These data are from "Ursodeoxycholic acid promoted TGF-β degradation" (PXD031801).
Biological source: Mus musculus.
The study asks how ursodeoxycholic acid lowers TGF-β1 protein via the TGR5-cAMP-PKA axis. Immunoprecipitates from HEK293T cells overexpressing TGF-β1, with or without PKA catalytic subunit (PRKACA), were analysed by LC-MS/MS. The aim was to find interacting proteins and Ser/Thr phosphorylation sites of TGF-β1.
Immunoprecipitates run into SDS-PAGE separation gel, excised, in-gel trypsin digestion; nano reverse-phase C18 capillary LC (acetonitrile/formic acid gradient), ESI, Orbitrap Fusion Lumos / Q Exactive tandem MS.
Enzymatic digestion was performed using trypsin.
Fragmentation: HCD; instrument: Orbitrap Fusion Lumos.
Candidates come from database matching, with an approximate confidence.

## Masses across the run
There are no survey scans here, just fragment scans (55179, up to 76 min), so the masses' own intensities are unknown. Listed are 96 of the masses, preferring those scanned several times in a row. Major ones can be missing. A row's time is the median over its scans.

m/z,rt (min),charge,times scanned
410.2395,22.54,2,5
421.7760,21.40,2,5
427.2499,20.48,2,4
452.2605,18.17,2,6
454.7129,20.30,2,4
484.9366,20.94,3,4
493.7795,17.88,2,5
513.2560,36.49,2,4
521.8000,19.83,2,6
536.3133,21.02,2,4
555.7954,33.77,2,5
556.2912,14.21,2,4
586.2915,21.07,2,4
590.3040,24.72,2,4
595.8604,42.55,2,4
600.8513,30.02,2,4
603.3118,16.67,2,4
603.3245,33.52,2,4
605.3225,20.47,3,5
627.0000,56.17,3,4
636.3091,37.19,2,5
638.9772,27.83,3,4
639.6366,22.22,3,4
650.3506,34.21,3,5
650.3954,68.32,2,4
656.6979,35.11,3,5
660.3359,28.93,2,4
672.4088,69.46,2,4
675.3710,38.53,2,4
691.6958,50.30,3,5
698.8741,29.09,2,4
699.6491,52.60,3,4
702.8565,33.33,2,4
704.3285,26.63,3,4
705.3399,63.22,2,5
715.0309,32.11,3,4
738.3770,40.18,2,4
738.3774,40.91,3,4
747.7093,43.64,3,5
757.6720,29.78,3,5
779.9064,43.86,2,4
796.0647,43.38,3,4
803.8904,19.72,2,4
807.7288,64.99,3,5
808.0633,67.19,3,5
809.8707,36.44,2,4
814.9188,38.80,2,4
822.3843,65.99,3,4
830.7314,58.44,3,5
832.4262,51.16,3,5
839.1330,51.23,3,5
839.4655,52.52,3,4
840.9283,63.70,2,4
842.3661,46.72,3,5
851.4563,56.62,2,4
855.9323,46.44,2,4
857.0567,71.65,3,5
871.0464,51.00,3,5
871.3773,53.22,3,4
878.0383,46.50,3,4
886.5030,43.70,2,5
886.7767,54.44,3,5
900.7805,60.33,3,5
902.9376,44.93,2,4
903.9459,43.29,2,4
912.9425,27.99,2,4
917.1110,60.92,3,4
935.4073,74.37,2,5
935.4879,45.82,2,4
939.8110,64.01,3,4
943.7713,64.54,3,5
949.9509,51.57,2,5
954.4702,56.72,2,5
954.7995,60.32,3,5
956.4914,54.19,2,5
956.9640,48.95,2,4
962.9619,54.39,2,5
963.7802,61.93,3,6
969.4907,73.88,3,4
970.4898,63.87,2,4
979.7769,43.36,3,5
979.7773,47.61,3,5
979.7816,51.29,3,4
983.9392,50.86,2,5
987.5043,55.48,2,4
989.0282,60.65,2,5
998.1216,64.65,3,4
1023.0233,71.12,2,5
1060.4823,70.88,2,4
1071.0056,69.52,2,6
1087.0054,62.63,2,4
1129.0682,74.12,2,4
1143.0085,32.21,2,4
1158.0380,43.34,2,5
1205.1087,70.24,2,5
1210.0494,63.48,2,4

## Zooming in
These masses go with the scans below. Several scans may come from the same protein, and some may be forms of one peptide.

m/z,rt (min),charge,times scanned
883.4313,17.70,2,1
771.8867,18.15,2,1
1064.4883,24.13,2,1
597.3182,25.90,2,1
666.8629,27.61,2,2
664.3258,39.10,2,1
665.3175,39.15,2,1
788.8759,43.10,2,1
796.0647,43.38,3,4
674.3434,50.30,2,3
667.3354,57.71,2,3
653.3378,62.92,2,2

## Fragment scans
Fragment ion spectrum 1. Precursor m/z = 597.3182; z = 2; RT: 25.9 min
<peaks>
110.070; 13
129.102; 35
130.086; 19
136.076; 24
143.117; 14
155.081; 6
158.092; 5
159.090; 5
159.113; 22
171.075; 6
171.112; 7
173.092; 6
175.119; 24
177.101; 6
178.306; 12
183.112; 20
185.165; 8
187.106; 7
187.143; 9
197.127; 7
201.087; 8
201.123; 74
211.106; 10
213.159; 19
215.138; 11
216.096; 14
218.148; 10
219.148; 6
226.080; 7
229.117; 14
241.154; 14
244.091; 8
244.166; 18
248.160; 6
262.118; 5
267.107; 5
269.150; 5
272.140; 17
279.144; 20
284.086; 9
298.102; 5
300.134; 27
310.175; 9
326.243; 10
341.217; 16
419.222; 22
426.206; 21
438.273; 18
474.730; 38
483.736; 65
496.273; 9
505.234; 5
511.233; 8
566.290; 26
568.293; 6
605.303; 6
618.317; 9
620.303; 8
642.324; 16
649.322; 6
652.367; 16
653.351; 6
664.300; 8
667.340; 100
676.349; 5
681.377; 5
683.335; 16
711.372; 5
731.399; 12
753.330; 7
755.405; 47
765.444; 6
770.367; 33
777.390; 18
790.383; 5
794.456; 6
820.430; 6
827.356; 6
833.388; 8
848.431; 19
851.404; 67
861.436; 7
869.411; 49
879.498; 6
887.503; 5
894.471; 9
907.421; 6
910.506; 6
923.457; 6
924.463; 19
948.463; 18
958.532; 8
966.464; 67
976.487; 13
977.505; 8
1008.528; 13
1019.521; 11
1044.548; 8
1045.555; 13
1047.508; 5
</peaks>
Fragment assignments:
129.10	y1-H2O
130.09	y1-NH3
159.09	imm W
216.10	internal GGT
248.16	y2
262.12	internal FGG
419.22	y5
426.21	y8-H2O 2+
474.73	y9-H2O 2+
483.74	y9 2+
566.29	y6
649.32	y7-H2O
667.34	y7
851.40	y8-H2O
869.41	y8
966.46	y9
First choice: KVPW[Oxidation]TFGGGTK (70%)

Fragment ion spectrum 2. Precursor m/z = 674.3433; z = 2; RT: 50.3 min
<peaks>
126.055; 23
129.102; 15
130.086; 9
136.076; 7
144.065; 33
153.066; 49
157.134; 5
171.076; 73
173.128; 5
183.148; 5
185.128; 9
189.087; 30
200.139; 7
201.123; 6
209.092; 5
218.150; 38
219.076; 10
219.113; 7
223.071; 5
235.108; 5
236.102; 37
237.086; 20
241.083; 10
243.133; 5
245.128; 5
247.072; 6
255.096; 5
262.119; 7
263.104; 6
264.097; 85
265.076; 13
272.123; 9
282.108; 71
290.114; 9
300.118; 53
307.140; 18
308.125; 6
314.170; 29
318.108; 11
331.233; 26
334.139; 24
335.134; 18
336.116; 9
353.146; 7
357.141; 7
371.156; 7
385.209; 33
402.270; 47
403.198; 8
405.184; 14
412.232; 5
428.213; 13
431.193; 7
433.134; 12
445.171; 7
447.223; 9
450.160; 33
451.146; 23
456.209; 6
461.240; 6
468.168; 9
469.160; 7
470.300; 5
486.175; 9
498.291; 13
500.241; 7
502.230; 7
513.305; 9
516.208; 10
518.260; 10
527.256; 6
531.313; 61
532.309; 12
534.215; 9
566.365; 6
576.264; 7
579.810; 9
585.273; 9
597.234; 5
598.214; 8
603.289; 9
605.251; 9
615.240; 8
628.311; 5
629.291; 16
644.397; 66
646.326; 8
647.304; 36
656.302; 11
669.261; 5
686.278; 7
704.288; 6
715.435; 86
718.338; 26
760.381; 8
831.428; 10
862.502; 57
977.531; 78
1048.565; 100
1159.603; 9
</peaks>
Fragment assignments:
129.10	y1-H2O
130.09	y1-NH3
144.07	a1
157.13	internal AI-CO
185.13	internal AI
200.14	y2-H2O
201.12	y2-NH3
218.15	y2
219.11	internal FA
235.11	internal DF-CO
243.13	internal IE
263.10	internal DF
272.12	a2
282.11	b2-H2O
300.12	b2
314.17	internal AIE
331.23	y3
334.14	internal ADF
353.15	b3-H2O
371.16	b3
385.21	internal AIEA
402.27	y4
447.22	internal DFAI
461.24	internal FAIE
468.17	b4-H2O
469.16	b4-NH3
513.31	y5-H2O
531.31	y5
579.81	y11-H2O 2+
615.24	b5-H2O
644.40	y6
686.28	b6-H2O
704.29	b6
715.44	y7
862.50	y8
977.53	y9
1048.57	y10
1159.60	y11-NH3
First choice: [Acetyl]-EQADFAIEALAK (40%); else [Acetyl]-EQADFALEALAK (40%)

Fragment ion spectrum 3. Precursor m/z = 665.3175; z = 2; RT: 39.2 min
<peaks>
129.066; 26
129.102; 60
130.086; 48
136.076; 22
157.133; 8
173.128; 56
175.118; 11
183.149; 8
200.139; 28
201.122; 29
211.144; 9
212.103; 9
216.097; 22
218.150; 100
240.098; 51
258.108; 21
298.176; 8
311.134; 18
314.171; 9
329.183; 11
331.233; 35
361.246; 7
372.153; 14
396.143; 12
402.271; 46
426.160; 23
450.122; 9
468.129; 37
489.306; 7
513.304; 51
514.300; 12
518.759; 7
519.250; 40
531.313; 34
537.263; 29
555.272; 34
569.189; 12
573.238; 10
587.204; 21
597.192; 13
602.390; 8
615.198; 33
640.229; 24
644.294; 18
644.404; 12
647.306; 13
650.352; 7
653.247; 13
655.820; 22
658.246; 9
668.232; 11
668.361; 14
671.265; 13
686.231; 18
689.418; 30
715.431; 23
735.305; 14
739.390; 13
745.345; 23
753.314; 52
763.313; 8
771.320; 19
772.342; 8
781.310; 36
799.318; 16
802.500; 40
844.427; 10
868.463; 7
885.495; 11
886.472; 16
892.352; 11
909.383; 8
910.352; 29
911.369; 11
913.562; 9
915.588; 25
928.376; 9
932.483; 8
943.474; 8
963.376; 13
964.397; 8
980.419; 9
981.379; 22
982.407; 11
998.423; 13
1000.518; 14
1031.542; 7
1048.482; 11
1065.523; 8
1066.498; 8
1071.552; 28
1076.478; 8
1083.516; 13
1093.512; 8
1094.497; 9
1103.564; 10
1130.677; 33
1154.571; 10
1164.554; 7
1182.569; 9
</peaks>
Fragment assignments:
129.10	y1-H2O
130.09	y1-NH3
200.14	y2-H2O
201.12	y2-NH3
218.15	y2
240.10	b2-H2O
258.11	b2
311.13	b3-H2O
314.17	internal AIE
331.23	y3
402.27	y4
450.12	b4-H2O
468.13	b4
513.30	y5-H2O
531.31	y5
587.20	a5
597.19	b5-H2O
615.20	b5
686.23	b6
715.43	y7
771.32	a7
781.31	b7-H2O
799.32	b7
910.35	b8-H2O
981.38	b9-H2O
1182.57	y11-H2O
First choice: EQADFAIEALAK with an aluminium ion in place of three protons (+23.958 Da); the site is not settled (45%); else EQADFALEALAK plus an aluminium ion in place of three protons (+23.958 Da), site not determined (45%)

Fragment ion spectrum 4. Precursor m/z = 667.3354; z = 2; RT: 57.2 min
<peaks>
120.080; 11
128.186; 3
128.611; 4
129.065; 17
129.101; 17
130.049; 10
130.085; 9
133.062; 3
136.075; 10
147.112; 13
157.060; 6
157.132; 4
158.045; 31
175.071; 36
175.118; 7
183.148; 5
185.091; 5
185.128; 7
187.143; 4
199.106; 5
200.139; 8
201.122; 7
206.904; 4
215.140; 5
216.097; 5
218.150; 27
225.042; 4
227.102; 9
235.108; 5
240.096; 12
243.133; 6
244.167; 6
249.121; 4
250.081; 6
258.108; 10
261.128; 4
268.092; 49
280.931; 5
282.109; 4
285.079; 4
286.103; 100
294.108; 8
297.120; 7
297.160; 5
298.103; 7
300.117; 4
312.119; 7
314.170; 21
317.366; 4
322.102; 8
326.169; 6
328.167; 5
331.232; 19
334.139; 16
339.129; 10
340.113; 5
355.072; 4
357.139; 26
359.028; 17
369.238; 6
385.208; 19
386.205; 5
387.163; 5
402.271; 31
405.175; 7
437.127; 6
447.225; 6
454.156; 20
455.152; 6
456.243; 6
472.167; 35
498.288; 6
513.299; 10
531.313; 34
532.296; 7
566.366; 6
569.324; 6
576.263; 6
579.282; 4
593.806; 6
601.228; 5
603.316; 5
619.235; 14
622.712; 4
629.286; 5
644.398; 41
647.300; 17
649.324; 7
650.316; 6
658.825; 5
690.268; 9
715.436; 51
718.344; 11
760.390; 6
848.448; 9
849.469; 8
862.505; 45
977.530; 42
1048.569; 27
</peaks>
Fragment assignments:
120.08	imm F
129.10	y1-H2O
130.05	a1
130.09	y1-NH3
147.11	y1
157.13	internal AI-CO
158.05	b1
185.13	internal AI
200.14	y2-H2O
201.12	y2-NH3
215.14	internal IE-CO
218.15	y2
243.13	internal IE
258.11	a2
268.09	b2-H2O
286.10	b2
314.17	internal AIE
331.23	y3
334.14	internal ADF
339.13	b3-H2O
340.11	b3-NH3
357.14	b3
385.21	internal AIEA
402.27	y4
405.18	internal ADFA
447.23	internal DFAI
454.16	b4-H2O
472.17	b4
513.30	y5-H2O
531.31	y5
601.23	b5-H2O
619.24	b5
644.40	y6
658.83	precursor-NH3 2+
690.27	b6
715.44	y7
862.51	y8
977.53	y9
1048.57	y10
First choice: [Formyl]-EQADFAIEALAK (45%); else [Formyl]-EQADFALEALAK (45%)

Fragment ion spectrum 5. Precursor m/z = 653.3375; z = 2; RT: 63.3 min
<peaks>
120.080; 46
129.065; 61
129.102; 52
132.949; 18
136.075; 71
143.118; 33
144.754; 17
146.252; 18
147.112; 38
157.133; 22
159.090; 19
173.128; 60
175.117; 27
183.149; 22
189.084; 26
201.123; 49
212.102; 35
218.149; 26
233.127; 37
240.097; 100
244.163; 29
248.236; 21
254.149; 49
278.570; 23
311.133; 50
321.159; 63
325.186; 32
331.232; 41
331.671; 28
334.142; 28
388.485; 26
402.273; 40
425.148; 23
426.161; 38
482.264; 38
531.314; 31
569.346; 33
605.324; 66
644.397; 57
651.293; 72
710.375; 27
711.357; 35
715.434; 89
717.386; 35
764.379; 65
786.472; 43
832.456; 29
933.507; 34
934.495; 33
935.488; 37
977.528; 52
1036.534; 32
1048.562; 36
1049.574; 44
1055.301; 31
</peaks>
Fragment assignments:
120.08	imm F
129.10	y1-H2O
147.11	y1
201.12	y2-NH3
218.15	y2
240.10	b2-H2O
311.13	b3-H2O
331.23	y3
334.14	internal ADF
402.27	y4
426.16	b4-H2O
531.31	y5
644.40	y6
715.43	y7
977.53	y9
1048.56	y10
1049.57	y10 M+1
First choice: EQADFAIEALAK (50%); else EQADFALEALAK (50%)

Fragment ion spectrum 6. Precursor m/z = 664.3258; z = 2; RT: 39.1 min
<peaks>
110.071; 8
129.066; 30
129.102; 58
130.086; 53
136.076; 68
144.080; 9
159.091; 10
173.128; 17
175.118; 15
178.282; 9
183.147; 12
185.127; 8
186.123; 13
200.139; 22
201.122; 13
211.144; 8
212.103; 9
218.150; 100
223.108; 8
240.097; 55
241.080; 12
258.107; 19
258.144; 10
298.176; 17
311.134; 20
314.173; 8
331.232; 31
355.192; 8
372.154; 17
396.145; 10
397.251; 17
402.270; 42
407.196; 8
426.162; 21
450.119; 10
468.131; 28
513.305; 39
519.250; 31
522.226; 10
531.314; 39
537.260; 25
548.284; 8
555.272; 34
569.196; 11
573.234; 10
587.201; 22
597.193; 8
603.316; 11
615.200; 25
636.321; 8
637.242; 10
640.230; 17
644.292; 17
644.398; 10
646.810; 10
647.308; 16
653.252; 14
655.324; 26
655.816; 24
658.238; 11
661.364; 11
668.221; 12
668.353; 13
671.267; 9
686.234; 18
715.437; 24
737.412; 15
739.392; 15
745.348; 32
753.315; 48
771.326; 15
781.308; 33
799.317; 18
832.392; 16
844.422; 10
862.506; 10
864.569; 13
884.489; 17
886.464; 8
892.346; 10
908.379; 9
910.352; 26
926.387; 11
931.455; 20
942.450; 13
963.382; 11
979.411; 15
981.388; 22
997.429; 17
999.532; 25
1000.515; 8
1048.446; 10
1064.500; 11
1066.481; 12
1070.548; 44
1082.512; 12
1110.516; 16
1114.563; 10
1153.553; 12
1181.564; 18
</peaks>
Fragment assignments:
129.10	y1-H2O
130.09	y1-NH3
200.14	y2-H2O
201.12	y2-NH3
218.15	y2
240.10	b2-H2O
241.08	b2-NH3
258.11	b2
311.13	b3-H2O
314.17	internal AIE
331.23	y3
402.27	y4
513.31	y5-H2O
531.31	y5
644.40	y6
655.32	precursor-H2O 2+
655.82	precursor-NH3 2+
715.44	y7
862.51	y8
908.38	b8-H2O
926.39	b8
979.41	b9-H2O
997.43	b9
999.53	y9
1070.55	y10
1082.51	a10
1110.52	b10
1153.55	a11
1181.56	b11
First choice: EQADFAIEALAK, carrying a sodium ion in place of a proton (+21.982 Da) at an undetermined site (45%); else EQADFALEALAK plus a sodium ion in place of a proton (+21.982 Da), site not determined (45%)

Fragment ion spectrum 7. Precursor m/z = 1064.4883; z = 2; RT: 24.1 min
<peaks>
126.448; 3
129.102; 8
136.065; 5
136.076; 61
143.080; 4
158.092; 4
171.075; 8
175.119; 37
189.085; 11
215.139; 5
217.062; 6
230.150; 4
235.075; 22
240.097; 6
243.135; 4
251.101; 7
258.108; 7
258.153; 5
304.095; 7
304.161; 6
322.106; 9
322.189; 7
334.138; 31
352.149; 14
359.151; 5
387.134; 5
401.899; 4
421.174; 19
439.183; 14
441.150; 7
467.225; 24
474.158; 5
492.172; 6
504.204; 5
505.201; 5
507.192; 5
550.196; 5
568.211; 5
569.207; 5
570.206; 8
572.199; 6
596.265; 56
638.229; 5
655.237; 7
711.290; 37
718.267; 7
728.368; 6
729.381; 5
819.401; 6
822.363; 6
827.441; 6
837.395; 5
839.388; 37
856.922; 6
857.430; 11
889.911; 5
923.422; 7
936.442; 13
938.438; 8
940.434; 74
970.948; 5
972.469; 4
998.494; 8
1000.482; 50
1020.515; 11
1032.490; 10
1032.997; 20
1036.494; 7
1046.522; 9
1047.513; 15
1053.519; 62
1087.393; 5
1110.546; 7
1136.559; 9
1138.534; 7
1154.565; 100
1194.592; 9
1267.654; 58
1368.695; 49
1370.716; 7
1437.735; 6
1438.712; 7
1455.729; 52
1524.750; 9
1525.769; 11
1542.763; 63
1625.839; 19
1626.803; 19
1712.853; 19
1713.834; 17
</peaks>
Fragment assignments:
136.08	imm Y
158.09	y1-NH3
171.08	b2-H2O
175.12	y1
189.09	b2
215.14	internal TL
217.06	internal SM[Oxidation]-H2O
230.15	internal TK
235.08	internal SM[Oxidation]
251.10	internal YS
304.10	internal SM[Oxidation]S-H2O
304.16	y2
322.11	internal SM[Oxidation]S
334.14	b3-H2O
352.15	b3
421.17	b4-H2O
439.18	b4
467.23	y3
568.21	b5-H2O
596.27	y4
655.24	b6-H2O
711.29	y5
728.37	y12 2+
822.36	y6-NH3
839.39	y6
940.43	y7
1032.49	precursor-CH4SO 2+
1033.00	precursor-CH4SO 2+ M+1
1036.49	y8-NH3
1053.52	y8
1136.56	y9-H2O
1154.57	y9
1267.65	y10
1368.70	y11
1438.71	y12-NH3
1455.73	y12
1524.75	y13-H2O
1542.76	y13
First choice: STYSM[Oxidation]SSTLTLTKDEYER (99%)

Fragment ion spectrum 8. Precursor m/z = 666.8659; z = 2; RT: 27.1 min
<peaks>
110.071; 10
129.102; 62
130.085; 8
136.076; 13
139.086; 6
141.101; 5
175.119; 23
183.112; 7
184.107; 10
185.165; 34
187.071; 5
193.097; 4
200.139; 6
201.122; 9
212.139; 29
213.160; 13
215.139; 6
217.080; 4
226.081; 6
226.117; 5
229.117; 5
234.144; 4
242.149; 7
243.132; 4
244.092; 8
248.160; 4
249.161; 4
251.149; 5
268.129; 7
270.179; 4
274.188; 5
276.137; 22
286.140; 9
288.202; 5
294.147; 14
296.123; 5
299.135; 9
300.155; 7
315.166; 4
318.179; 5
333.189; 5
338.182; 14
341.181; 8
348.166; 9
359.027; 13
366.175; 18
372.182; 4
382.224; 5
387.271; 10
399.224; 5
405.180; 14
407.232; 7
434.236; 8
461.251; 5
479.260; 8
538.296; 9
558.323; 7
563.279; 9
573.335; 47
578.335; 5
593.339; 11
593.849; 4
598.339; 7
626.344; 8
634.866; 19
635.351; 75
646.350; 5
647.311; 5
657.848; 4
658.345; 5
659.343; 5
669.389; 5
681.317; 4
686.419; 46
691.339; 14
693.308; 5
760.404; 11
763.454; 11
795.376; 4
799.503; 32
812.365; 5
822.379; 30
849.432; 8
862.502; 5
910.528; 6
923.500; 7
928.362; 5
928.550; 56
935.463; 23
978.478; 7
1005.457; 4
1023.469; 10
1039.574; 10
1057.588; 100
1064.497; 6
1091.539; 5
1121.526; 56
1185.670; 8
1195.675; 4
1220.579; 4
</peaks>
Fragment assignments:
175.12	y1
212.14	b2-CH4SO
274.19	y2
276.14	b2
300.16	internal IGE
341.18	b3-CH4SO
372.18	b6-NH3 2+
387.27	y3
399.22	internal GELV
405.18	b3
573.34	y5
634.87	precursor-CH4SO 2+
647.31	b5
658.35	precursor-NH3 2+
669.39	y6-NH3
686.42	y6
799.50	y7
910.53	y8-H2O
928.55	y8
1039.57	y9-H2O
1057.59	y9
First choice: M[Oxidation]KEELIGELVR (99%)

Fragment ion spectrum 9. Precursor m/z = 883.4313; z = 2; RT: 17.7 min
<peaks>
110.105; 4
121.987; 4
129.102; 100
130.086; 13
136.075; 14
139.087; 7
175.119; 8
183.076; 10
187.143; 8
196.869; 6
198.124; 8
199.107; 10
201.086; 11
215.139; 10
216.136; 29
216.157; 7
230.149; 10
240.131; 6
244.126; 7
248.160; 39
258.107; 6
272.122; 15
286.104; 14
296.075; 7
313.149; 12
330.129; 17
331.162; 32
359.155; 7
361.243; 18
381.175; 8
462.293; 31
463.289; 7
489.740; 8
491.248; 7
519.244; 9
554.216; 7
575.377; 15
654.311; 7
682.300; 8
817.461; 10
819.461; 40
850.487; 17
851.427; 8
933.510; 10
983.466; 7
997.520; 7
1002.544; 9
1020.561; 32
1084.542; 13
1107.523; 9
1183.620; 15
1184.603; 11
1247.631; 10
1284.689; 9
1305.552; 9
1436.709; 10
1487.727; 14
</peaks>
Fragment assignments:
129.10	y1-H2O
130.09	y1-NH3
136.08	imm Y
198.12	b2-H2O
199.11	b2-NH3
216.14	b2
230.15	y2-H2O
248.16	y2
313.15	b3-H2O
331.16	b3
361.24	y3
462.29	y4
491.25	a5
519.24	b5
575.38	y5
654.31	a6
682.30	b6
850.49	y8
851.43	precursor-CH4SO 2+
997.52	y9
1020.56	y10-CH4SO
1084.54	y10
1183.62	y11-CH4SO
1247.63	y11
First choice: SKDSTYSM[Oxidation]SSTLTLTK (99%)

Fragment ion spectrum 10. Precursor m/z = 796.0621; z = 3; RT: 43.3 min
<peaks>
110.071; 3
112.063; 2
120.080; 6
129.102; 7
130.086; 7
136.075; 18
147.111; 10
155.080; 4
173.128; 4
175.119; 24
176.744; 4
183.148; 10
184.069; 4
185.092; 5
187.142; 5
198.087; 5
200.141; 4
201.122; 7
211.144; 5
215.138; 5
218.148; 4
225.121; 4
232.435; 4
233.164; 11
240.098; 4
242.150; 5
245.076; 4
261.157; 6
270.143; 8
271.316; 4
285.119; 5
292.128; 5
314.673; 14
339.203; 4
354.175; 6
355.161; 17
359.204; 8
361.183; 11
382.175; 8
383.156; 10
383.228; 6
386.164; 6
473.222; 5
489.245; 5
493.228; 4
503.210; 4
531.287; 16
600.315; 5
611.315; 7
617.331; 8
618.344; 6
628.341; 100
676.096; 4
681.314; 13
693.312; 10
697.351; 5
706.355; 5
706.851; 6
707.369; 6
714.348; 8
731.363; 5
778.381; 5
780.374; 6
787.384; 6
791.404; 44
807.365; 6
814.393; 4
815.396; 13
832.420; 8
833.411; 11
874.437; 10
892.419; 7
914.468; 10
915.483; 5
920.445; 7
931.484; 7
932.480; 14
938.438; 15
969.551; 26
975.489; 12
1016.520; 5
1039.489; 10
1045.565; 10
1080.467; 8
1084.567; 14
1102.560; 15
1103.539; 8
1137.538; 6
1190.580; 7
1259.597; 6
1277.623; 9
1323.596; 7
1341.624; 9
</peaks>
Fragment assignments: nothing assigned
First choice: unassigned

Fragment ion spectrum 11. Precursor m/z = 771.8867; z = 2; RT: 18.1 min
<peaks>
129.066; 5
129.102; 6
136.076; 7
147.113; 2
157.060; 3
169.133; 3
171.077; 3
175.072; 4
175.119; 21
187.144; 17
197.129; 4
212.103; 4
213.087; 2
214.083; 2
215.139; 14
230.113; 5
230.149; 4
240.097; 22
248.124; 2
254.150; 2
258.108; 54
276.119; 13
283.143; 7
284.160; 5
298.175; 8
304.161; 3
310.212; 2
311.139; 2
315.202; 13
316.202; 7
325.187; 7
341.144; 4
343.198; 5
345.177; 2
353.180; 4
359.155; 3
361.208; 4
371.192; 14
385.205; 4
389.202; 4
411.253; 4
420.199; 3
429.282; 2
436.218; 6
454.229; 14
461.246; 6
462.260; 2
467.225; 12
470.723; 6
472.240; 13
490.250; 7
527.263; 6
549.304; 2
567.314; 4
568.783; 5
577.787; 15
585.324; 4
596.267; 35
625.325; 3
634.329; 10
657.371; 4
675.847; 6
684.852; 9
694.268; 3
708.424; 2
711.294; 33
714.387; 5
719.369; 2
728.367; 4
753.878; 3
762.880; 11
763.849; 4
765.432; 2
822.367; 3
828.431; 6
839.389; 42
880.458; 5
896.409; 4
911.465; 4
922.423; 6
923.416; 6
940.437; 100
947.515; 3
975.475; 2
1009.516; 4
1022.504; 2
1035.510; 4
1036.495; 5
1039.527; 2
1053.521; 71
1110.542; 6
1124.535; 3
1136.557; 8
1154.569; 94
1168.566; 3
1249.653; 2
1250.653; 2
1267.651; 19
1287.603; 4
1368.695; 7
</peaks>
Compared with scan 7, this peptide measures about 585.20 Da lighter. Recurring here: scan 7's y5, y6, y7, y8, y9, y10, y11 and y12 2+.
Fragment assignments:
136.08	imm Y
157.06	b2-H2O
175.07	b2
175.12	y1
187.14	internal TL-CO
197.13	internal TL-H2O
215.14	internal TL
230.15	internal TK
248.12	a3
258.11	b3-H2O
276.12	b3
304.16	y2
345.18	internal TKD
361.21	a4
371.19	b4-H2O
389.20	b4
420.20	y6 2+
467.23	y3
470.72	y7 2+
472.24	b5-H2O
490.25	b5
527.26	y8 2+
568.78	y9-H2O 2+
577.79	y9 2+
585.32	b6-H2O
596.27	y4
625.33	y10-H2O 2+
634.33	y10 2+
675.85	y11-H2O 2+
684.85	y11 2+
694.27	y5-NH3
711.29	y5
719.37	y12-H2O 2+
728.37	y12 2+
762.88	precursor-H2O 2+
822.37	y6-NH3
839.39	y6
922.42	y7-H2O
923.42	y7-NH3
940.44	y7
1035.51	y8-H2O
1036.50	y8-NH3
1053.52	y8
1136.56	y9-H2O
1154.57	y9
1267.65	y10
1368.70	y11
First choice: SSTLTLTKDEYER (99%)

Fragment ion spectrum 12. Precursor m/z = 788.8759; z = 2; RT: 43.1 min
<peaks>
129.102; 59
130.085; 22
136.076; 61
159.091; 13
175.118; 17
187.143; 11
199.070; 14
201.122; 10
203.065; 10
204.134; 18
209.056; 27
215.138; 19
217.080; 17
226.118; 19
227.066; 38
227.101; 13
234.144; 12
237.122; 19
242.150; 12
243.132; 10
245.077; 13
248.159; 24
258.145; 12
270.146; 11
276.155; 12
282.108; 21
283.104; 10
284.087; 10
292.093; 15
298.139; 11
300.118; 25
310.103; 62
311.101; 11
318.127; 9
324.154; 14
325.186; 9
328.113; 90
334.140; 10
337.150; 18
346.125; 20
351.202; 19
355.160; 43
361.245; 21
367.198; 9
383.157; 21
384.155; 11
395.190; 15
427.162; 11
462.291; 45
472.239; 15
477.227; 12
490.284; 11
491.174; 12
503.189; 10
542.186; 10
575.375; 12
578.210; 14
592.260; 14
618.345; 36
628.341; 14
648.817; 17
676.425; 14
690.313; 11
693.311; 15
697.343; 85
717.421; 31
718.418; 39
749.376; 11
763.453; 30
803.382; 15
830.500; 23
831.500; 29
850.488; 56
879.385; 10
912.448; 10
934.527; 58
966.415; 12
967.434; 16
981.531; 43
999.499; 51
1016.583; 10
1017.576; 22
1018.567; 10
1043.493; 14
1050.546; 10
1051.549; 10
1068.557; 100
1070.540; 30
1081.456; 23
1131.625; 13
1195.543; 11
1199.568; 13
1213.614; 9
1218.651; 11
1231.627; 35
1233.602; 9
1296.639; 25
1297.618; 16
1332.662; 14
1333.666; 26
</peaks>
Against scan 9, the neutral mass is about 189.11 Da lighter. Shared peaks include scan 9's y2, y3, y4, y5 and y8.
Fragment assignments:
129.10	y1-H2O
130.09	y1-NH3
136.08	imm Y
217.08	a2
227.07	b2-H2O
245.08	b2
248.16	y2
318.13	a3
328.11	b3-H2O
346.13	b3
361.25	y3
462.29	y4
491.17	b4-H2O
575.38	y5
578.21	b5-H2O
676.43	y6
763.45	y7
850.49	y8
981.53	y9
1050.55	y10-H2O
1051.55	y10-NH3
1068.56	y10
1213.61	y11-H2O
1231.63	y11
1332.66	y12
First choice: [Acetyl]-DSTYSMSSTLTLTK (85%)

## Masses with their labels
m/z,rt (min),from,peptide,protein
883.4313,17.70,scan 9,SKDSTYSM[Oxidation]SSTLTLTK,MAb 31C6 light chain (A0A0B6VQ20)
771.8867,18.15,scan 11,SSTLTLTKDEYER,MAb 31C6 light chain (A0A0B6VQ20)
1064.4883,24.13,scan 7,STYSM[Oxidation]SSTLTLTKDEYER,MAb 31C6 light chain (A0A0B6VQ20)
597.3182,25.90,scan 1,KVPW[Oxidation]TFGGGTK (uncertain),"MAb 31C6 light chain (A0A0B6VQ20), if the peptide is right"
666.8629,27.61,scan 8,M[Oxidation]KEELIGELVR,-
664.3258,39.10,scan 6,"EQADFAIEALAK plus a sodium ion in place of a proton (+21.982 Da), site not determined (I or L uncertain)",-
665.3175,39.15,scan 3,EQADFAIEALAK + an aluminium ion in place of three protons (+23.958 Da) (site open) (I or L uncertain),-
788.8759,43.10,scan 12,[Acetyl]-DSTYSMSSTLTLTK,MAb 31C6 light chain (A0A0B6VQ20)
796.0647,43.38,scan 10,unlabelled,-
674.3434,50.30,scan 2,[Acetyl]-EQADFAIEALAK (only a guess),-
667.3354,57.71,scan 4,[Formyl]-EQADFAIEALAK (I or L uncertain),-
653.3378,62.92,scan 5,EQADFAIEALAK (I or L uncertain),-

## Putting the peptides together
- Scans 7, 9, 11 and 12: 4 peptides of MAb 31C6 light chain (LC, A0A0B6VQ20). These scans cover residues 188-208 of its 234 residues. Scan 1 may belong here too.